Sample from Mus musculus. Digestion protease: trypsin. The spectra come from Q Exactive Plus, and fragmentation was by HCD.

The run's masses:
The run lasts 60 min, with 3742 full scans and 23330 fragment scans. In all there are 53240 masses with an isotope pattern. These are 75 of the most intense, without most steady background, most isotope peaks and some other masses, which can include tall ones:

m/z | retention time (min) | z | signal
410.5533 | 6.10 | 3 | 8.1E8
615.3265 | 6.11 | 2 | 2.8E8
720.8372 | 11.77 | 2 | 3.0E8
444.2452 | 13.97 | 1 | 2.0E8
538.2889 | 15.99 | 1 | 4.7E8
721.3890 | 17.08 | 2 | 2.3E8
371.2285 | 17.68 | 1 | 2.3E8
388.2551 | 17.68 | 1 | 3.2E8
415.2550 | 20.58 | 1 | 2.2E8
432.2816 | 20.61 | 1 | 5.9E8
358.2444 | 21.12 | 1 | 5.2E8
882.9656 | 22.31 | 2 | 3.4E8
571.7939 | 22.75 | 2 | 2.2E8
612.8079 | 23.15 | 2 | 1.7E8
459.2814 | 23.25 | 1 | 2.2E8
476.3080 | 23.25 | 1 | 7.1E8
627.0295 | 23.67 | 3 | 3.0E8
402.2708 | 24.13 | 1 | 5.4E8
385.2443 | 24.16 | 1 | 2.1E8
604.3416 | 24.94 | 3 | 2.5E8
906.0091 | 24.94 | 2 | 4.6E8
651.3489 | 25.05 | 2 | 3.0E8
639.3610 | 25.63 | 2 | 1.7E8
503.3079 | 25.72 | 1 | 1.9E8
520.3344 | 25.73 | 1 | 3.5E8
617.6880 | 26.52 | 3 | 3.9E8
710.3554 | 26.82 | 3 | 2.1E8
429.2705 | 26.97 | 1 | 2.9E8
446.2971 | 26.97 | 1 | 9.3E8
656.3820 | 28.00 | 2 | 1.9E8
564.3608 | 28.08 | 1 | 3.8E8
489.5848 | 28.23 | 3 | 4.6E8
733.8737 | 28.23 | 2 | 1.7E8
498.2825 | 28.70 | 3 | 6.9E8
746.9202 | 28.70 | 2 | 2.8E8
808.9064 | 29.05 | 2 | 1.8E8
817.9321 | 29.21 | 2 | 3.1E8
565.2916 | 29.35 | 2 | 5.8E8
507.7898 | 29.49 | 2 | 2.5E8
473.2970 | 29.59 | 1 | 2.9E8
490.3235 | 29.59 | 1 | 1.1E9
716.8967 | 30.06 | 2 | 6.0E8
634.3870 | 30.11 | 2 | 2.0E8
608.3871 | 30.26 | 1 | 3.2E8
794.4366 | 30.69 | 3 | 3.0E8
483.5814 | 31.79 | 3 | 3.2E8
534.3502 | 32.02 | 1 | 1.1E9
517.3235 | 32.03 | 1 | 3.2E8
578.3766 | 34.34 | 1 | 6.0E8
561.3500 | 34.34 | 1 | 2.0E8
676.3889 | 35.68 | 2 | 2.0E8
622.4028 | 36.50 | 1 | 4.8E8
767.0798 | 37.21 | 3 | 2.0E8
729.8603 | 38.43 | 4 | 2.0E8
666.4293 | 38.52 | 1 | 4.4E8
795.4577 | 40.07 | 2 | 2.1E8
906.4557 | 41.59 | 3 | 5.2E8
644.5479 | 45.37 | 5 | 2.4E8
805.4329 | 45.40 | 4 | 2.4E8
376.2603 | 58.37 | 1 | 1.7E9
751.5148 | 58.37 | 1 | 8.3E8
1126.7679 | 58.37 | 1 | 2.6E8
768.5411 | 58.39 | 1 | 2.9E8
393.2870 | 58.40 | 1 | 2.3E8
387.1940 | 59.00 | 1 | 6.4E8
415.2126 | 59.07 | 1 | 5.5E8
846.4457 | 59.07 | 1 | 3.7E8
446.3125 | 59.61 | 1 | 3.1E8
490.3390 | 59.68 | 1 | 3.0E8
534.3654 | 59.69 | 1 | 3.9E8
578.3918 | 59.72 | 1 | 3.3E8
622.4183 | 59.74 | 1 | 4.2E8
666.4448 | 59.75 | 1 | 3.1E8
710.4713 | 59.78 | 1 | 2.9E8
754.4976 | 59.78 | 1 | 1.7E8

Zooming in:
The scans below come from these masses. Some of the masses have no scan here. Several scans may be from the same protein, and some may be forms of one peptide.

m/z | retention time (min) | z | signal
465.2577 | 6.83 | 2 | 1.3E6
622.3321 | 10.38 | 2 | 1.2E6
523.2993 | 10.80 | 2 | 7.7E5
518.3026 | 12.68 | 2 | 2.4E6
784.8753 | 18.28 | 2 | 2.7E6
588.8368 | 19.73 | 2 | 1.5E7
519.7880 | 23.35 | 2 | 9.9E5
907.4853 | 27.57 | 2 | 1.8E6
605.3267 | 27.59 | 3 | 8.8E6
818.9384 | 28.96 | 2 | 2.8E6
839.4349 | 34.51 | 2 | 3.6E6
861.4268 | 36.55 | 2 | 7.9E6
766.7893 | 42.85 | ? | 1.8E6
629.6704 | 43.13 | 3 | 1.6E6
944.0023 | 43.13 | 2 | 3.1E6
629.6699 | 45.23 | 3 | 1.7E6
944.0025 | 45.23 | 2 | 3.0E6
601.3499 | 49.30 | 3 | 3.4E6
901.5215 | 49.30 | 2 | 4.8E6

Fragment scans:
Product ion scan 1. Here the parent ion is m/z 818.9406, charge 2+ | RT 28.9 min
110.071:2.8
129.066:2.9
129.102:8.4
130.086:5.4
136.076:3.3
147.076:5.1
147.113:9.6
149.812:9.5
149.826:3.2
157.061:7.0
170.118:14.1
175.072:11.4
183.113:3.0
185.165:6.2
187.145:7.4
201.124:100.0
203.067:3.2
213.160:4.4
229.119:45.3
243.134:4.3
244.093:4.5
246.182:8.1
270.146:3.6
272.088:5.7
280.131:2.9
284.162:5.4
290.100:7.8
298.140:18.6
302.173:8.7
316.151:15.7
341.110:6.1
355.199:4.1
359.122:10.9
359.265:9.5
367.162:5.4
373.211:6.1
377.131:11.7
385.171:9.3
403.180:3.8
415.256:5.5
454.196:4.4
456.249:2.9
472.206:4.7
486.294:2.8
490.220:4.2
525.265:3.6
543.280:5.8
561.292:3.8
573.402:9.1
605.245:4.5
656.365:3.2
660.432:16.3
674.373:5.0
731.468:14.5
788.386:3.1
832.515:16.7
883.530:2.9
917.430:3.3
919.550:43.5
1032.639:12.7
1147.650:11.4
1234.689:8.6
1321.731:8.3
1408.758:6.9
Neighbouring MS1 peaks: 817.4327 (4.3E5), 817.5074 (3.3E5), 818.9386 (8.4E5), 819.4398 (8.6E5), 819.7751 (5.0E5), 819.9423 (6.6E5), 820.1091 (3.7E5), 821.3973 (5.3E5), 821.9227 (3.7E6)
Call: DLSSSDLSTASK[hydroxyisobutyryl]IVK
Match probability: 90%
From: Pregnancy zone protein (Pzp, Q61838)
Fragment annotation: y1-H2O at 129.102, y1-NH3 at 130.086, int. SS-CO at 147.076, y1 at 147.113, int. SS-H2O at 157.061, int. SS at 175.072, int. IV-CO at 185.165, a2 at 201.124, int. SD at 203.067, int. IV at 213.160, b2 at 229.119, y2 at 246.182, int. SSD-H2O at 272.088, int. SK[hydroxyisobutyryl]-H2O at 284.162, int. SSD at 290.100, b3-H2O at 298.140, int. SK[hydroxyisobutyryl] at 302.173, b3 at 316.151, int. ASK[hydroxyisobutyryl]-H2O at 355.199, y3 at 359.265, int. ASK[hydroxyisobutyryl] at 373.211, int. SSSD at 377.131, b4-H2O at 385.171, b4 at 403.180, int. SK[hydroxyisobutyryl]I at 415.256, b5-H2O at 472.206, int. ASK[hydroxyisobutyryl]I at 486.294, b5 at 490.220, y4 at 573.402, b6 at 605.245, y5 at 660.432, y6 at 731.468, y7 at 832.515, y8 at 919.550, y9 at 1032.639, y10 at 1147.650, y11 at 1234.689, y12 at 1321.731, y13 at 1408.758

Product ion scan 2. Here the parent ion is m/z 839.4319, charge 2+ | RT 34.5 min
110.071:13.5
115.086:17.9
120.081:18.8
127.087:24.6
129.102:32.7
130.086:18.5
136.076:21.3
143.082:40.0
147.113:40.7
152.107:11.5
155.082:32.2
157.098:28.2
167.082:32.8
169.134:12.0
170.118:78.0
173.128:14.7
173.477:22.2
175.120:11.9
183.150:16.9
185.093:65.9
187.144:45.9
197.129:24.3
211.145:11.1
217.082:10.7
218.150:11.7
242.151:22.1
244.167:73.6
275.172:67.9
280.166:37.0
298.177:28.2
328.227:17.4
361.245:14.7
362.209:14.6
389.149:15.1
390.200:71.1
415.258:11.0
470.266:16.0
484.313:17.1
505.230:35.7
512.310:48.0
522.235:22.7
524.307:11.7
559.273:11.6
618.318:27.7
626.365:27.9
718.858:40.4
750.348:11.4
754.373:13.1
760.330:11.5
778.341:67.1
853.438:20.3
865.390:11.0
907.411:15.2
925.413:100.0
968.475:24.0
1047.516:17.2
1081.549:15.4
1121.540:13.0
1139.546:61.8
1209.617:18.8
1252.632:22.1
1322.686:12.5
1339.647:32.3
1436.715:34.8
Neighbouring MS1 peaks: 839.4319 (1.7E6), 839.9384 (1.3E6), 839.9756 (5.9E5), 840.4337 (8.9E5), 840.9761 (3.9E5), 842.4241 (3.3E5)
Call: GPLSENWIQEYK[hydroxyisobutyryl]K
Match probability: 35%
From: Membrane-associated phosphatidylinositol transfer protein 2 (Pitpnm2, Q6ZPQ6), if the peptide is right
Fragment annotation: a2 at 127.087, y1-H2O at 129.102, y1-NH3 at 130.086, immonium Y at 136.076, y1 at 147.113, b2 at 155.082, y2 at 361.245, y3 at 524.307

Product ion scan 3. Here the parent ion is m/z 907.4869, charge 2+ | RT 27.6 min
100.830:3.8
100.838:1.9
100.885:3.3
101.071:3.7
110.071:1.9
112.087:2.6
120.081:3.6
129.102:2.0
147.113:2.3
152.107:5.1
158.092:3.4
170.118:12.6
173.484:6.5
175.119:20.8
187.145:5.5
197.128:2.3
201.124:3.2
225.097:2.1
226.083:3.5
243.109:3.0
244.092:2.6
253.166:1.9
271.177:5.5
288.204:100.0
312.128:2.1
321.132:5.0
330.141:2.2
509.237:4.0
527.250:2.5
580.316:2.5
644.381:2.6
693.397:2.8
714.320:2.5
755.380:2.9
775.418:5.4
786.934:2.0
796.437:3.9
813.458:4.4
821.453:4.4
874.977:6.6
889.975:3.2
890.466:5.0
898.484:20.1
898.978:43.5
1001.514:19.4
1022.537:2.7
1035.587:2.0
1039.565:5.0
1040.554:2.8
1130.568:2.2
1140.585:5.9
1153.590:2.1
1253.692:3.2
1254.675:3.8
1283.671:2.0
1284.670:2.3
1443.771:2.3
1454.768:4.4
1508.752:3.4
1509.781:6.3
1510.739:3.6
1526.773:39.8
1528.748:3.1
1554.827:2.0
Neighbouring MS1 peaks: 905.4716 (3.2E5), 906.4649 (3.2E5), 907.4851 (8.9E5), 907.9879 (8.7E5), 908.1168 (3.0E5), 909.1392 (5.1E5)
Call: QNSK[hydroxyisobutyryl]LRPEMLQDLR
Match probability: 90%
From: Neuron-specific calcium-binding protein hippocalcin (Hpca, P84075)
Fragment annotation: a1 at 101.071, immonium R-NH3 at 112.087, y1-NH3 at 158.092, y1 at 175.119, b2-H2O at 225.097, b2-NH3 at 226.083, b2 at 243.109, int. QD at 244.092, y2-NH3 at 271.177, y2 at 288.204, b3-H2O at 312.128, b3 at 330.141, b4-NH3 at 527.250, y5 at 644.381, b12-NH3++ at 755.380, y6 at 775.418, b6-NH3 at 796.437, b6 at 813.458, precursor-H2O++ at 898.484, precursor-NH3++ at 898.978, y8 at 1001.514, b8-NH3 at 1022.537, b8 at 1039.565, y9-NH3 at 1140.585, b9-NH3 at 1153.590, y10-NH3 at 1253.692, b10 at 1283.671, b10 M+1 at 1284.670, b12-H2O at 1508.752, b12 at 1526.773, y12-NH3 at 1554.827

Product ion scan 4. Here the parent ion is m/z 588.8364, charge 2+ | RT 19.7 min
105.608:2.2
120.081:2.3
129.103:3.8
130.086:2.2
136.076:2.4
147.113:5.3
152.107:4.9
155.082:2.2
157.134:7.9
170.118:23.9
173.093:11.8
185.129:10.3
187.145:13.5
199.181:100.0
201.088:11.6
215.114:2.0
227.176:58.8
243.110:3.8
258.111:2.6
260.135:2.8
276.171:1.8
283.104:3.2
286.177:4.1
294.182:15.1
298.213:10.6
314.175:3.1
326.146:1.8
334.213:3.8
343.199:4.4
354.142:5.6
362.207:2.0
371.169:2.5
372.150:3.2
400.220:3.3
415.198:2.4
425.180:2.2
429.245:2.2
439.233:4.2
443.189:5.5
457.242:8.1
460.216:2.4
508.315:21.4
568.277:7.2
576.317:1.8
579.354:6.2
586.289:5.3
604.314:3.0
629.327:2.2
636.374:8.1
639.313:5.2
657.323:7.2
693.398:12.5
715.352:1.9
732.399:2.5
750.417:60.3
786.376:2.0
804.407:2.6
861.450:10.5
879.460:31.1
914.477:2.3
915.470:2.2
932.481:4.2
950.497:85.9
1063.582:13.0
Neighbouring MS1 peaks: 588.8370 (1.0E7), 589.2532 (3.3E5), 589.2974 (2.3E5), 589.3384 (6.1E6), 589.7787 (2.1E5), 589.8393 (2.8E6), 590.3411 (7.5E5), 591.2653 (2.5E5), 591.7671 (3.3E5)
Call: ILAEGGGAK[hydroxyisobutyryl]FK
Match probability: 90%
From: Elongation factor Tu, mitochondrial (Tufm, Q8BFR5)
Fragment annotation: immonium F at 120.081, y1-H2O at 129.103, y1-NH3 at 130.086, y1 at 147.113, int. LA-CO at 157.134, int. AE-CO at 173.093, int. LA at 185.129, a2 at 199.181, int. AE at 201.088, b2 at 227.176, int. GGGA at 243.110, int. AEG at 258.111, y2-H2O at 276.171, int. AK[hydroxyisobutyryl] at 286.177, y2 at 294.182, b3 at 298.213, int. K[hydroxyisobutyryl]F-CO at 334.213, int. GAK[hydroxyisobutyryl] at 343.199, int. K[hydroxyisobutyryl]F at 362.207, int. GGAK[hydroxyisobutyryl] at 400.220, y3 at 508.315, y4 at 579.354, y5 at 636.374, y6 at 693.398, y7 at 750.417, y8-H2O at 861.450, y8 at 879.460, y9-H2O at 932.481, y9 at 950.497, y10 at 1063.582

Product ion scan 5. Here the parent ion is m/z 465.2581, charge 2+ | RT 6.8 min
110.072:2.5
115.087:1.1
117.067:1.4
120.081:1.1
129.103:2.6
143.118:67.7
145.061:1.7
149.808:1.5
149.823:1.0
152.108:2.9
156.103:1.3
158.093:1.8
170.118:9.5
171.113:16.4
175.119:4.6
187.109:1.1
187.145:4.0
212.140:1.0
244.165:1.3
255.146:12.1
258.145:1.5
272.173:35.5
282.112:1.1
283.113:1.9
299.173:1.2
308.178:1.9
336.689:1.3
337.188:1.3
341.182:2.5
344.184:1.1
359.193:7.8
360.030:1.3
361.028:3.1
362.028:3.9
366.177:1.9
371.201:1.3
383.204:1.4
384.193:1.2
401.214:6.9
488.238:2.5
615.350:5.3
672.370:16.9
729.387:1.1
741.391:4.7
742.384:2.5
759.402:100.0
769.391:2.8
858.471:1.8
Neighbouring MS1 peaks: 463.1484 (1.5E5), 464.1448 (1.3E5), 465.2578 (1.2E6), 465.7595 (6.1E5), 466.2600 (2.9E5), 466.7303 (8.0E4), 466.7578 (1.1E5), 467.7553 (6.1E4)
Call: AVSGK[hydroxyisobutyryl]EPR
Match probability: 90%
From: 26S proteasome non-ATPase regulatory subunit 3 (Psmd3, P14685)
Fragment annotation: int. SG-CO at 117.067, a2 at 143.118, int. SG at 145.061, y1-NH3 at 158.093, b2 at 171.113, y1 at 175.119, int. VS at 187.109, y2-NH3 at 255.146, b3 at 258.145, y2 at 272.173, y4-H2O++ at 299.173, y4++ at 308.178, y5++ at 336.689, int. SGK[hydroxyisobutyryl]-H2O at 341.182, int. K[hydroxyisobutyryl]E at 344.184, int. SGK[hydroxyisobutyryl] at 359.193, y6-H2O++ at 371.201, y3-H2O at 383.204, y3-NH3 at 384.193, y3 at 401.214, int. SGK[hydroxyisobutyryl]E at 488.238, y4 at 615.350, y5 at 672.370, y6-H2O at 741.391, y6 at 759.402, y7 at 858.471

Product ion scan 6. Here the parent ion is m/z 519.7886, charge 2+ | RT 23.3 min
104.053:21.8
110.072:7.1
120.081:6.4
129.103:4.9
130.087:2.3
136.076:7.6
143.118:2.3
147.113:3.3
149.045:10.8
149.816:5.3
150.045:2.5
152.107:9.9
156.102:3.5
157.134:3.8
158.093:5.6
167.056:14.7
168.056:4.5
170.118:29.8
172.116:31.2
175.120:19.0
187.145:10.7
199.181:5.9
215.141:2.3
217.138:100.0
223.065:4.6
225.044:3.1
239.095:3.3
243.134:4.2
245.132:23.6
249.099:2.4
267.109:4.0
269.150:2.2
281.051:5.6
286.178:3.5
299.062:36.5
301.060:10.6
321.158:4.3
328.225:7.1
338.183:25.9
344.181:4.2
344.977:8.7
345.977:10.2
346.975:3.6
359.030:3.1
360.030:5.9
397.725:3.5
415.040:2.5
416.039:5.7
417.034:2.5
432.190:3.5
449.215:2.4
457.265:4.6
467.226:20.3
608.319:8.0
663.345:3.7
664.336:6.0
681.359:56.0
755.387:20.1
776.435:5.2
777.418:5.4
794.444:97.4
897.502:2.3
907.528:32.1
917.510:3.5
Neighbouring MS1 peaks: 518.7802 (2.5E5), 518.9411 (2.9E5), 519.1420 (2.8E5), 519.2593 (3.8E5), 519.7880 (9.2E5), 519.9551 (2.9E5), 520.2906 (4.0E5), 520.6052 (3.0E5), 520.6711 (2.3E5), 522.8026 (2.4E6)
Call: MIIK[hydroxyisobutyryl]EYR
Match probability: 85%
Alternatives: MLLK[hydroxyisobutyryl]EYR, probability 5%
The sequence fits with Ile and with Leu.
From: Membrane-associated phosphatidylinositol transfer protein 2 (Pitpnm2, Q6ZPQ6) (or a close relative)
Fragment annotation, assuming the first: immonium M at 104.053, immonium Y at 136.076, y1-NH3 at 158.093, y1 at 175.120, a2 at 217.138, b2 at 245.132, y2-NH3 at 321.158, int. IK[hydroxyisobutyryl] at 328.225, y2 at 338.183, int. K[hydroxyisobutyryl]E at 344.181, y5++ at 397.725, y3-H2O at 449.215, int. IK[hydroxyisobutyryl]E at 457.265, y3 at 467.226, y4-H2O at 663.345, y4-NH3 at 664.336, y4 at 681.359, y5-H2O at 776.435, y5-NH3 at 777.418, y5 at 794.444, y6 at 907.528

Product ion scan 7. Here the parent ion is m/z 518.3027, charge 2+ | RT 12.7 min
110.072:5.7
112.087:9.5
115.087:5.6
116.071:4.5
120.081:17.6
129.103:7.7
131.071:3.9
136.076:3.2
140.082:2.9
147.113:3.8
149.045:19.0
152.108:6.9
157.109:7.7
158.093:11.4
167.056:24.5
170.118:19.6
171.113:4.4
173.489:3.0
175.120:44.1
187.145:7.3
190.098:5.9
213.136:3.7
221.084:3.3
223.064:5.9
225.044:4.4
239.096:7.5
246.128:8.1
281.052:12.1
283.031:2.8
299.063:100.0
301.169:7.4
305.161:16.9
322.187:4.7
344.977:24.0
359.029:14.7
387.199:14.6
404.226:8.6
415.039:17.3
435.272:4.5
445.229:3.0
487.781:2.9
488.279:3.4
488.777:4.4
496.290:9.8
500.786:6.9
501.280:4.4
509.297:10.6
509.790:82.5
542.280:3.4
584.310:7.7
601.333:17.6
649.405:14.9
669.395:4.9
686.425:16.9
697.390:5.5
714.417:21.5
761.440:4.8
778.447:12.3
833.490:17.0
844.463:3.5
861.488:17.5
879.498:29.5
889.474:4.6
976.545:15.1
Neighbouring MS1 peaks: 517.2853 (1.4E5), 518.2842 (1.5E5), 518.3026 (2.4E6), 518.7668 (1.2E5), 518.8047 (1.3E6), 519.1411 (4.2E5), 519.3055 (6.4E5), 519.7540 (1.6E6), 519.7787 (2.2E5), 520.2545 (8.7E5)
Call: RTEK[hydroxyisobutyryl]IFR
Match probability: 90%
From: Neuron-specific calcium-binding protein hippocalcin (Hpca, P84075) (or a close relative)
Fragment annotation: immonium R-NH3 at 112.087, immonium F at 120.081, y1-H2O at 157.109, y1-NH3 at 158.093, y1 at 175.120, b4++ at 301.169, y2-NH3 at 305.161, y2 at 322.187, b3 at 387.199, y3 at 435.272, int. TEK[hydroxyisobutyryl] at 445.229, precursor-H2O++ at 509.297, precursor-NH3++ at 509.790, b4-NH3 at 584.310, b4 at 601.333, y4 at 649.405, a5 at 686.425, b5-NH3 at 697.390, b5 at 714.417, y5 at 778.447, a6 at 833.490, b6-NH3 at 844.463, b6 at 861.488, y6 at 879.498

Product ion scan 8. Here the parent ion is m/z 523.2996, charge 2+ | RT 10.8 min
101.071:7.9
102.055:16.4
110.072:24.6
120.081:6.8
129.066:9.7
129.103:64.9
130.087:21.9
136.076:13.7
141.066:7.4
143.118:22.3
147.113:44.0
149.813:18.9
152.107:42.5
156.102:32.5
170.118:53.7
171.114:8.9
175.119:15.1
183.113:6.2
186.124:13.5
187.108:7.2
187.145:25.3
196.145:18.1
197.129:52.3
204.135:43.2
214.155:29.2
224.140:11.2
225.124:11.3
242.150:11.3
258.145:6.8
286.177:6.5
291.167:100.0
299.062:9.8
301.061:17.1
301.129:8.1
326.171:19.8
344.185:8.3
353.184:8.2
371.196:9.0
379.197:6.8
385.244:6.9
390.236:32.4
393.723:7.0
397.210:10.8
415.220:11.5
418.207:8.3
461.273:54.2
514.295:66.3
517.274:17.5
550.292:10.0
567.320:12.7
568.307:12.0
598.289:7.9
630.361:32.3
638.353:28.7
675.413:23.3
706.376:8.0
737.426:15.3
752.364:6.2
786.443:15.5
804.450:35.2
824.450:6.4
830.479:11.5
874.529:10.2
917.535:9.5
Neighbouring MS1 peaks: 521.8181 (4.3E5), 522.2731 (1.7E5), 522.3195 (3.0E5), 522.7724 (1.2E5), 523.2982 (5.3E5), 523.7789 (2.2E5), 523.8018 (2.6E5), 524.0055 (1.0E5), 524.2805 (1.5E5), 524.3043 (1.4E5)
Call: QLEK[hydroxyisobutyryl]AVSGK
Match probability: 90%
From: 26S proteasome non-ATPase regulatory subunit 3 (Psmd3, P14685)
Fragment annotation: a1 at 101.071, immonium E at 102.055, y1-H2O at 129.103, y1-NH3 at 130.087, int. AV-CO at 143.118, y1 at 147.113, int. AV at 171.114, y2-H2O at 186.124, y2-NH3 at 187.108, y2 at 204.135, a2 at 214.155, b2-H2O at 224.140, b2-NH3 at 225.124, b2 at 242.150, int. AVS at 258.145, int. K[hydroxyisobutyryl]A at 286.177, y3 at 291.167, int. EK[hydroxyisobutyryl]-H2O at 326.171, int. EK[hydroxyisobutyryl] at 344.185, b3-H2O at 353.184, b3 at 371.196, int. K[hydroxyisobutyryl]AV at 385.244, y4 at 390.236, y7-H2O++ at 393.723, int. EK[hydroxyisobutyryl]A-H2O at 397.210, int. EK[hydroxyisobutyryl]A at 415.220, y5 at 461.273, precursor-H2O++ at 514.295, b4-H2O at 567.320, b5-H2O at 638.353, y6 at 675.413, b6-H2O at 737.426, y7-H2O at 786.443, y7 at 804.450, b7-H2O at 824.450, y8 at 917.535

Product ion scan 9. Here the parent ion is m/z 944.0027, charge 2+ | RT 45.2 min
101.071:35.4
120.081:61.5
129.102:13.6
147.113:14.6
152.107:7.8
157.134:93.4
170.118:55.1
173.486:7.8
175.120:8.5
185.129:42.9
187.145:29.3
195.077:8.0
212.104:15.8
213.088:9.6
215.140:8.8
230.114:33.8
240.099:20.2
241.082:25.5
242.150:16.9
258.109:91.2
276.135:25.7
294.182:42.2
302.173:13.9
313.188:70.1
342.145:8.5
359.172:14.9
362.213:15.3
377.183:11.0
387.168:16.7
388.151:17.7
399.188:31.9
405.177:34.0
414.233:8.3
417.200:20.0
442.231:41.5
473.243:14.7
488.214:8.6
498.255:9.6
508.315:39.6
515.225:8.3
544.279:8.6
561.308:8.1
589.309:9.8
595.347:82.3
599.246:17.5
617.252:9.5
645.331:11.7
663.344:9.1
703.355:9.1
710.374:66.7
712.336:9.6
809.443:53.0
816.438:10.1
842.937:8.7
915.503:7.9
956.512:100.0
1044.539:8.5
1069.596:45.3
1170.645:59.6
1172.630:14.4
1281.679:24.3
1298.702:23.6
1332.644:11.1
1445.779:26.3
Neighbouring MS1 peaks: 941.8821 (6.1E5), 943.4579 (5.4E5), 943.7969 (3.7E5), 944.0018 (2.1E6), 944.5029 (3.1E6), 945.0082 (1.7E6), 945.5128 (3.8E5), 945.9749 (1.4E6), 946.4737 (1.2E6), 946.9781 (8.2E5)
Call: AIQEFQTLFVDSK[hydroxyisobutyryl]FK
Match probability: 90%
From: Acyl-coenzyme A thioesterase THEM4 (Them4, Q3UUI3)
Fragment annotation: immonium Q at 101.071, immonium F at 120.081, y1-H2O at 129.102, y1 at 147.113, a2 at 157.134, b2 at 185.129, int. TL-CO at 187.145, int. QT-H2O at 212.104, int. TL at 215.140, int. QT at 230.114, int. QE-H2O at 240.099, int. IQ at 242.150, int. QE at 258.109, int. FQ at 276.135, y2 at 294.182, int. SK[hydroxyisobutyryl] at 302.173, b3 at 313.188, int. FQT-H2O at 359.172, int. FQT at 377.183, int. QEF-H2O at 387.168, int. DSK[hydroxyisobutyryl]-H2O at 399.188, int. QEF at 405.177, a4 at 414.233, int. DSK[hydroxyisobutyryl] at 417.200, b4 at 442.231, y3 at 508.315, y4 at 595.347, y5 at 710.374, y6 at 809.443, y13-H2O++ at 842.937, y7 at 956.512, y8 at 1069.596, y9 at 1170.645, y10-NH3 at 1281.679, y10 at 1298.702, y11 at 1445.779

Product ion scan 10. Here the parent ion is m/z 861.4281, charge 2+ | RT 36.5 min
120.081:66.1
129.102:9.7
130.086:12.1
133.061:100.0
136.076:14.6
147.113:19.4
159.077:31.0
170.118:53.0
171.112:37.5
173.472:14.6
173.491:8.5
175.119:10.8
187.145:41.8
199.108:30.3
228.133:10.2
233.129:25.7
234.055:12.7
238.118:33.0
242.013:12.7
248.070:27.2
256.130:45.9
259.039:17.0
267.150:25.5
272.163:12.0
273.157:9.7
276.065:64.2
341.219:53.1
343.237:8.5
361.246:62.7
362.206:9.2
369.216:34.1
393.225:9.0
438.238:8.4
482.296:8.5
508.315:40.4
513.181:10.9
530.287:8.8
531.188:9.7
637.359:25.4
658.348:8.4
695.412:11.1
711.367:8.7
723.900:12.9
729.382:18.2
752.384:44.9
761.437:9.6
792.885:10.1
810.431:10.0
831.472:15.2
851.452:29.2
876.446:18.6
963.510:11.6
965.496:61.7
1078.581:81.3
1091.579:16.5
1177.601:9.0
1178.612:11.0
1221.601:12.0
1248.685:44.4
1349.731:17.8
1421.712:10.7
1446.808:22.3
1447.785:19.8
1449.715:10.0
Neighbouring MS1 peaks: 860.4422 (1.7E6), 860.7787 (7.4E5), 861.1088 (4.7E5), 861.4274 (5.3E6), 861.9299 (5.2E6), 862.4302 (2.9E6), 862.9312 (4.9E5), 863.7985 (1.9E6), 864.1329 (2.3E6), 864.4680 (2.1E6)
Call: DC[Carbamidomethyl]PTGILNVDEFK[hydroxyisobutyryl]K
Match probability: 90%
From: Neuron-specific calcium-binding protein hippocalcin (Hpca, P84075)
Fragment annotation: immonium F at 120.081, y1-H2O at 129.102, y1-NH3 at 130.086, y1 at 147.113, int. TG at 159.077, int. GI at 171.112, int. PT at 199.108, int. LN at 228.133, int. PTG-H2O at 238.118, a2 at 248.070, int. PTG at 256.130, int. TGI at 272.163, b2 at 276.065, int. ILN at 341.219, y2-H2O at 343.237, y2 at 361.246, int. FK[hydroxyisobutyryl] at 362.206, int. PTGI at 369.216, int. PTGIL at 482.296, y3 at 508.315, b5-H2O at 513.181, b5 at 531.188, y4 at 637.359, y12++ at 723.900, y5 at 752.384, y6 at 851.452, y7 at 965.496, y8 at 1078.581, y10 at 1248.685, y11 at 1349.731

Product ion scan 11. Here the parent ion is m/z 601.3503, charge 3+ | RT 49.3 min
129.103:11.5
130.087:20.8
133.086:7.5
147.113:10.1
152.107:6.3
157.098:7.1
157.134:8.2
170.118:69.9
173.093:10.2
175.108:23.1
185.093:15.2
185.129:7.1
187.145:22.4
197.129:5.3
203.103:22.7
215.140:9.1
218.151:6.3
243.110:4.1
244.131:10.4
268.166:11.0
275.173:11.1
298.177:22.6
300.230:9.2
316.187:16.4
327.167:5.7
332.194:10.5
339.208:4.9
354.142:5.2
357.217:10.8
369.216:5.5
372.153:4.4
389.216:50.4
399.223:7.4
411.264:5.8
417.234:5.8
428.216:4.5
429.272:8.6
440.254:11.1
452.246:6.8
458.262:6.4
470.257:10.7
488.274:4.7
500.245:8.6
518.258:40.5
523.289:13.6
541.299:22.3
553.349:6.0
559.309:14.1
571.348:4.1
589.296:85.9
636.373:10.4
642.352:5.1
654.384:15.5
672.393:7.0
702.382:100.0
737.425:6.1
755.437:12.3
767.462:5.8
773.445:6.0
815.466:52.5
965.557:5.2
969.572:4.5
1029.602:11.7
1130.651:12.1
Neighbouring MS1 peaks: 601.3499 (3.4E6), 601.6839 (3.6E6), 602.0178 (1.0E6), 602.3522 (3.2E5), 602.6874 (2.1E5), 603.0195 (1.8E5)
Call: TTLTAAITK[hydroxyisobutyryl]ILAEGGGAK
Match probability: 90%
From: Elongation factor Tu, mitochondrial (Tufm, Q8BFR5)
Fragment annotation: y1-H2O at 129.103, y1-NH3 at 130.087, y1 at 147.113, int. AI-CO at 157.134, int. TA at 173.093, a2 at 175.108, b2-H2O at 185.093, int. AI at 185.129, int. TL-CO at 187.145, int. TL-H2O at 197.129, b2 at 203.103, int. TL at 215.140, y2 at 218.151, int. GGGA at 243.110, int. TAA at 244.131, y3 at 275.173, b3-H2O at 298.177, b3 at 316.187, y4 at 332.194, int. LTAA at 357.217, y5 at 389.216, b4-H2O at 399.223, int. ITK[hydroxyisobutyryl]-H2O at 411.264, b4 at 417.234, int. ITK[hydroxyisobutyryl] at 429.272, b5-H2O at 470.257, b5 at 488.274, y6-H2O at 500.245, y6 at 518.258, b6-H2O at 541.299, b6 at 559.309, y7 at 589.296, b7-H2O at 654.384, b7 at 672.393, y8 at 702.382, b8-H2O at 755.437, b8 at 773.445, y9 at 815.466, b9-H2O at 969.572, y10 at 1029.602, y11 at 1130.651

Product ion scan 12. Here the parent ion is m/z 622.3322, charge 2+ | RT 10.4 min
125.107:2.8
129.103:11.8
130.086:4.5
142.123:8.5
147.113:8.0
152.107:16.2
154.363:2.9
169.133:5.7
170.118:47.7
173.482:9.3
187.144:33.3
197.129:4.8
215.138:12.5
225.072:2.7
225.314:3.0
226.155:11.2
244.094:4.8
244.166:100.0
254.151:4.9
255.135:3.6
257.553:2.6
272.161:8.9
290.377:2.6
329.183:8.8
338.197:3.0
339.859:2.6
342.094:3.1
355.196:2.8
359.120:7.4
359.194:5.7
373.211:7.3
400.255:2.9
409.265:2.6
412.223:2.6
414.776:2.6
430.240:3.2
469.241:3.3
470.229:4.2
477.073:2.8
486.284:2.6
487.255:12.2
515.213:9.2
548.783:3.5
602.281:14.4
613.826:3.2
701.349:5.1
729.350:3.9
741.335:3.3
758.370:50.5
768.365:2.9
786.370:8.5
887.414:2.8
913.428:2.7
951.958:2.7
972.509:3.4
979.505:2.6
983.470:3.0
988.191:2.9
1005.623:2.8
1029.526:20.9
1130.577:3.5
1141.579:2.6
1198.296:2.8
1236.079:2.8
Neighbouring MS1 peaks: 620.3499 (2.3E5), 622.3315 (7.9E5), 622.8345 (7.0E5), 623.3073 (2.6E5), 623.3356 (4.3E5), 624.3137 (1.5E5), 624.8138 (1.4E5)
Call: LTGK[hydroxyisobutyryl]GVDQDPK
Match probability: 90%
From: Cadherin-13 (Cdh13, Q9WTR5)
Fragment annotation: y1-H2O at 129.103, y1-NH3 at 130.086, y1 at 147.113, a2 at 187.144, b2-H2O at 197.129, b2 at 215.138, y2-H2O at 226.155, int. DQ at 244.094, y2 at 244.166, b3-H2O at 254.151, b3 at 272.161, int. GK[hydroxyisobutyryl]G at 329.183, int. TGK[hydroxyisobutyryl]-H2O at 355.196, int. DQD at 359.120, y3 at 359.194, int. TGK[hydroxyisobutyryl] at 373.211, y4-H2O at 469.241, y4-NH3 at 470.229, y4 at 487.255, y5 at 602.281, y6 at 701.349, y7 at 758.370, y8 at 972.509, b9-NH3 at 983.470, y9 at 1029.526, y10 at 1130.577

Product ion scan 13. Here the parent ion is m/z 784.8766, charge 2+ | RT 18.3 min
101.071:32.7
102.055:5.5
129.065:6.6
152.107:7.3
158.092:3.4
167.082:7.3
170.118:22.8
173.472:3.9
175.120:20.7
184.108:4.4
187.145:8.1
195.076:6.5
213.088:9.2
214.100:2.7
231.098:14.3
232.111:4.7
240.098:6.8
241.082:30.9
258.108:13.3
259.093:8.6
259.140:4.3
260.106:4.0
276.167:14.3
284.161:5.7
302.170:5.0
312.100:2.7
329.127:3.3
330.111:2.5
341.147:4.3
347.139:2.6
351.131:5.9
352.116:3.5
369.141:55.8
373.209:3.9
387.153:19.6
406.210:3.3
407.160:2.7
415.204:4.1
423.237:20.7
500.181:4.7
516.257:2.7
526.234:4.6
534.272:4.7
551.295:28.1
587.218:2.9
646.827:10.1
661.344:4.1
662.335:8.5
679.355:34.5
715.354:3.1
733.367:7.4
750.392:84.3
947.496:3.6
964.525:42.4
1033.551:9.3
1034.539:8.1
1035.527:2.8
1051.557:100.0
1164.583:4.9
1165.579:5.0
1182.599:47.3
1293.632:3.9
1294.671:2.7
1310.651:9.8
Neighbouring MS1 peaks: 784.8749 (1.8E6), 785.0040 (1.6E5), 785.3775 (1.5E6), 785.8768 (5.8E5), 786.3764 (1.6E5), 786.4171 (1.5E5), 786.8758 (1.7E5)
Call: EEQMSK[hydroxyisobutyryl]AQQFTR
Match probability: 90%
From: Acyl-coenzyme A thioesterase THEM4 (Them4, Q3UUI3)
Fragment annotation: immonium Q at 101.071, a1 at 102.055, y1-NH3 at 158.092, y1 at 175.120, a2 at 231.098, int. QM-CO at 232.111, int. EQ-H2O at 240.098, b2-H2O at 241.082, int. EQ at 258.108, b2 at 259.093, y2-NH3 at 259.140, int. QM at 260.106, y2 at 276.167, int. SK[hydroxyisobutyryl]-H2O at 284.161, int. SK[hydroxyisobutyryl] at 302.170, int. QMS-H2O at 329.127, int. QMS at 347.139, b3-H2O at 369.141, int. SK[hydroxyisobutyryl]A at 373.209, b3 at 387.153, y3-NH3 at 406.210, y3 at 423.237, b4-H2O at 500.181, y4-NH3 at 534.272, y4 at 551.295, b5-H2O at 587.218, y10-H2O++ at 646.827, y5-H2O at 661.344, y5 at 679.355, y6-NH3 at 733.367, y6 at 750.392, y7-NH3 at 947.496, y7 at 964.525, y8-H2O at 1033.551, y8-NH3 at 1034.539, y8 at 1051.557, y9-H2O at 1164.583, y9-NH3 at 1165.579, y9 at 1182.599, y10-NH3 at 1293.632, y10 at 1310.651

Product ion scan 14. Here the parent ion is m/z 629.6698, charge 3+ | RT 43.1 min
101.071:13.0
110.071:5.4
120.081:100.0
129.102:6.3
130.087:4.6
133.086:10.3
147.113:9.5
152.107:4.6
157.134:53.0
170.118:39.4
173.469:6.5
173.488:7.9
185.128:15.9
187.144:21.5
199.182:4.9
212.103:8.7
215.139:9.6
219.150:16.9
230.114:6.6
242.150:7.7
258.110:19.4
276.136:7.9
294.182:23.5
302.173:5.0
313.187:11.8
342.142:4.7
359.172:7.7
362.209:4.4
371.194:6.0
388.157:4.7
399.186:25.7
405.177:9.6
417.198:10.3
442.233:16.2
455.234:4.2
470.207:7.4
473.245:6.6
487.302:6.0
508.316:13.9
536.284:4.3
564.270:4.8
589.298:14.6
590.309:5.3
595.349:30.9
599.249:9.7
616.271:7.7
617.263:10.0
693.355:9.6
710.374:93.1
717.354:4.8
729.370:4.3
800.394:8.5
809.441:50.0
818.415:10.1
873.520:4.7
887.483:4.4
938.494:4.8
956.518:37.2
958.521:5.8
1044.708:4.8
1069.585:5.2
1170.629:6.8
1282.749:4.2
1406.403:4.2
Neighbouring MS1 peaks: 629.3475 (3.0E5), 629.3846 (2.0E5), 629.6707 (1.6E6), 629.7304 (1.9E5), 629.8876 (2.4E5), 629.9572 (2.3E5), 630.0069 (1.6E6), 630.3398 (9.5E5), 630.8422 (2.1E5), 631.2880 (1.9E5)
Same neutral mass as scan 9, at another charge, but 2 min earlier. Recurring here: that scan's y2, y3, y4, y5, y6, y7, y8 and y9.
Call: AIQEFQTLFVDSK[hydroxyisobutyryl]FK
Match probability: 90%
From: Acyl-coenzyme A thioesterase THEM4 (Them4, Q3UUI3)
Fragment annotation: immonium Q at 101.071, immonium F at 120.081, y1-H2O at 129.102, y1-NH3 at 130.087, y1 at 147.113, a2 at 157.134, b2 at 185.128, int. TL-CO at 187.144, int. QT-H2O at 212.103, int. TL at 215.139, int. QT at 230.114, int. IQ at 242.150, int. QE at 258.110, int. FQ at 276.136, y2 at 294.182, int. SK[hydroxyisobutyryl] at 302.173, b3 at 313.187, int. K[hydroxyisobutyryl]F at 362.209, int. IQE at 371.194, int. DSK[hydroxyisobutyryl]-H2O at 399.186, int. QEF at 405.177, int. DSK[hydroxyisobutyryl] at 417.198, b4 at 442.233, y3 at 508.316, int. DSK[hydroxyisobutyryl]F at 564.270, b5 at 589.298, y4 at 595.349, y5-NH3 at 693.355, y5 at 710.374, b6 at 717.354, b7-H2O at 800.394, y6 at 809.441, b7 at 818.415, y7-H2O at 938.494, y7 at 956.518, y8 at 1069.585, y9 at 1170.629

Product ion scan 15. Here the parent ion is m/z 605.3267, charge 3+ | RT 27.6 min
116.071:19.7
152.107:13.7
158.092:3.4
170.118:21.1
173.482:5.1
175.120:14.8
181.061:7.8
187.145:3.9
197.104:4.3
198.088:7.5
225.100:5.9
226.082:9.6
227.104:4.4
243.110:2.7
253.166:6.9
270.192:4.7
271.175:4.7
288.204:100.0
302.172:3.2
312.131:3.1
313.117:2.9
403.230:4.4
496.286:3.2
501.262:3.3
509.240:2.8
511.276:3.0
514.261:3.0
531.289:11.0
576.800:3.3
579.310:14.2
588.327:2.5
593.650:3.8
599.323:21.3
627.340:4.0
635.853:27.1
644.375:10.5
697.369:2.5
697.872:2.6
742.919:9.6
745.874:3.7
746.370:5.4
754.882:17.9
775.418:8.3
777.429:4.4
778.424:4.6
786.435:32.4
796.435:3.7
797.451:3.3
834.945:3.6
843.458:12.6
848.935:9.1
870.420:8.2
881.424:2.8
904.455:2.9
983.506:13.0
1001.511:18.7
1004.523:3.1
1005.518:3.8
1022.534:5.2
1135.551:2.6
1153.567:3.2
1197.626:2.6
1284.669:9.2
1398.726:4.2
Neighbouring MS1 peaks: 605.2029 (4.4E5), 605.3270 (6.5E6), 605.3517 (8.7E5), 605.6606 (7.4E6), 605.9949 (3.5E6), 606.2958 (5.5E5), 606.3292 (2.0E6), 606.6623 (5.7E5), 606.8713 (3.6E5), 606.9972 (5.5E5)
The same neutral mass as scan 3, at another charge and at about the same time. Shared peaks include scan 3's b2, y1, y2, y5, y6 and y8.
Call: QNSK[hydroxyisobutyryl]LRPEMLQDLR
Match probability: 90%
From: Neuron-specific calcium-binding protein hippocalcin (Hpca, P84075)
Fragment annotation: y1-NH3 at 158.092, y1 at 175.120, b2-H2O at 225.100, b2-NH3 at 226.082, int. PE at 227.104, b2 at 243.110, y2-H2O at 270.192, y2-NH3 at 271.175, y2 at 288.204, int. SK[hydroxyisobutyryl] at 302.172, b3-H2O at 312.131, b3-NH3 at 313.117, y3 at 403.230, int. LRPE at 496.286, y8++ at 501.262, b8-H2O++ at 511.276, y4-NH3 at 514.261, y4 at 531.289, b9-H2O++ at 576.800, y9++ at 579.310, precursor-H2O+++ at 599.323, y10++ at 635.853, y5 at 644.375, b11-H2O++ at 697.369, b11-H2O++ M+1 at 697.872, y11++ at 742.919, b12-H2O++ at 754.882, y6 at 775.418, y12-H2O++ at 777.429, y12++ at 786.435, b6-NH3 at 796.435, y13-NH3++ at 834.945, y13++ at 843.458, y7 at 904.455, y8-H2O at 983.506, y8 at 1001.511, b8-NH3 at 1022.534, b9-NH3 at 1153.567

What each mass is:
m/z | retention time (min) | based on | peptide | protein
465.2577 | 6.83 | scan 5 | AVSGK[hydroxyisobutyryl]EPR | Psmd3
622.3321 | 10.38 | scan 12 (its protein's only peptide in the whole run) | LTGK[hydroxyisobutyryl]GVDQDPK | Cdh13 (rests on one peptide)
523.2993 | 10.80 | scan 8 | QLEK[hydroxyisobutyryl]AVSGK | Psmd3
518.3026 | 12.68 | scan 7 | RTEK[hydroxyisobutyryl]IFR | Hpca (or a close relative)
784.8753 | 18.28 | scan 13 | EEQMSK[hydroxyisobutyryl]AQQFTR | Them4
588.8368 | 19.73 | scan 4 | ILAEGGGAK[hydroxyisobutyryl]FK | Tufm
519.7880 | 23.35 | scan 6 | MIIK[hydroxyisobutyryl]EYR | Pitpnm2 (or a close relative)
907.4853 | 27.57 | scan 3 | QNSK[hydroxyisobutyryl]LRPEMLQDLR | Hpca
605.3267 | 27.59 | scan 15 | QNSK[hydroxyisobutyryl]LRPEMLQDLR | Hpca
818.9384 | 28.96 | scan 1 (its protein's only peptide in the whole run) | DLSSSDLSTASK[hydroxyisobutyryl]IVK | Pzp (rests on one peptide)
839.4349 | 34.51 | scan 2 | GPLSENWIQEYK[hydroxyisobutyryl]K (only a guess) | Pitpnm2, if the peptide is right
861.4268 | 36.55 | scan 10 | DC[Carbamidomethyl]PTGILNVDEFK[hydroxyisobutyryl]K | Hpca
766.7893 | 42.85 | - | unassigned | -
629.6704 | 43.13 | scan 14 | AIQEFQTLFVDSK[hydroxyisobutyryl]FK | Them4
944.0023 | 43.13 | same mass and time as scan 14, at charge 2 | AIQEFQTLFVDSK[hydroxyisobutyryl]FK | Them4
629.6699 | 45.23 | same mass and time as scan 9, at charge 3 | AIQEFQTLFVDSK[hydroxyisobutyryl]FK | Them4
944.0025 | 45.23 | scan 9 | AIQEFQTLFVDSK[hydroxyisobutyryl]FK | Them4
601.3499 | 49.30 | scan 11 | TTLTAAITK[hydroxyisobutyryl]ILAEGGGAK | Tufm
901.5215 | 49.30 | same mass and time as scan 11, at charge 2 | TTLTAAITK[hydroxyisobutyryl]ILAEGGGAK | Tufm

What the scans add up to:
- Scans 3, 7, 10 and 15: 3 peptides of Neuron-specific calcium-binding protein hippocalcin (Hpca, P84075). These scans cover residues 4-17, 37-50 and 148-154 of its 193 residues. 1 of the peptides could also come from a close relative.
- Scans 4 and 11: 2 peptides of Elongation factor Tu, mitochondrial (Tufm, Q8BFR5). These scans cover residues 71-90 of its 452 residues.
- Scans 5 and 8: 2 peptides of 26S proteasome non-ATPase regulatory subunit 3 (Psmd3, P14685). These scans cover residues 77-88 of its 530 residues.
- Scans 9, 13 and 14: 2 peptides of Acyl-coenzyme A thioesterase THEM4 (Them4, Q3UUI3). These scans cover residues 77-91 and 93-104 of its 230 residues.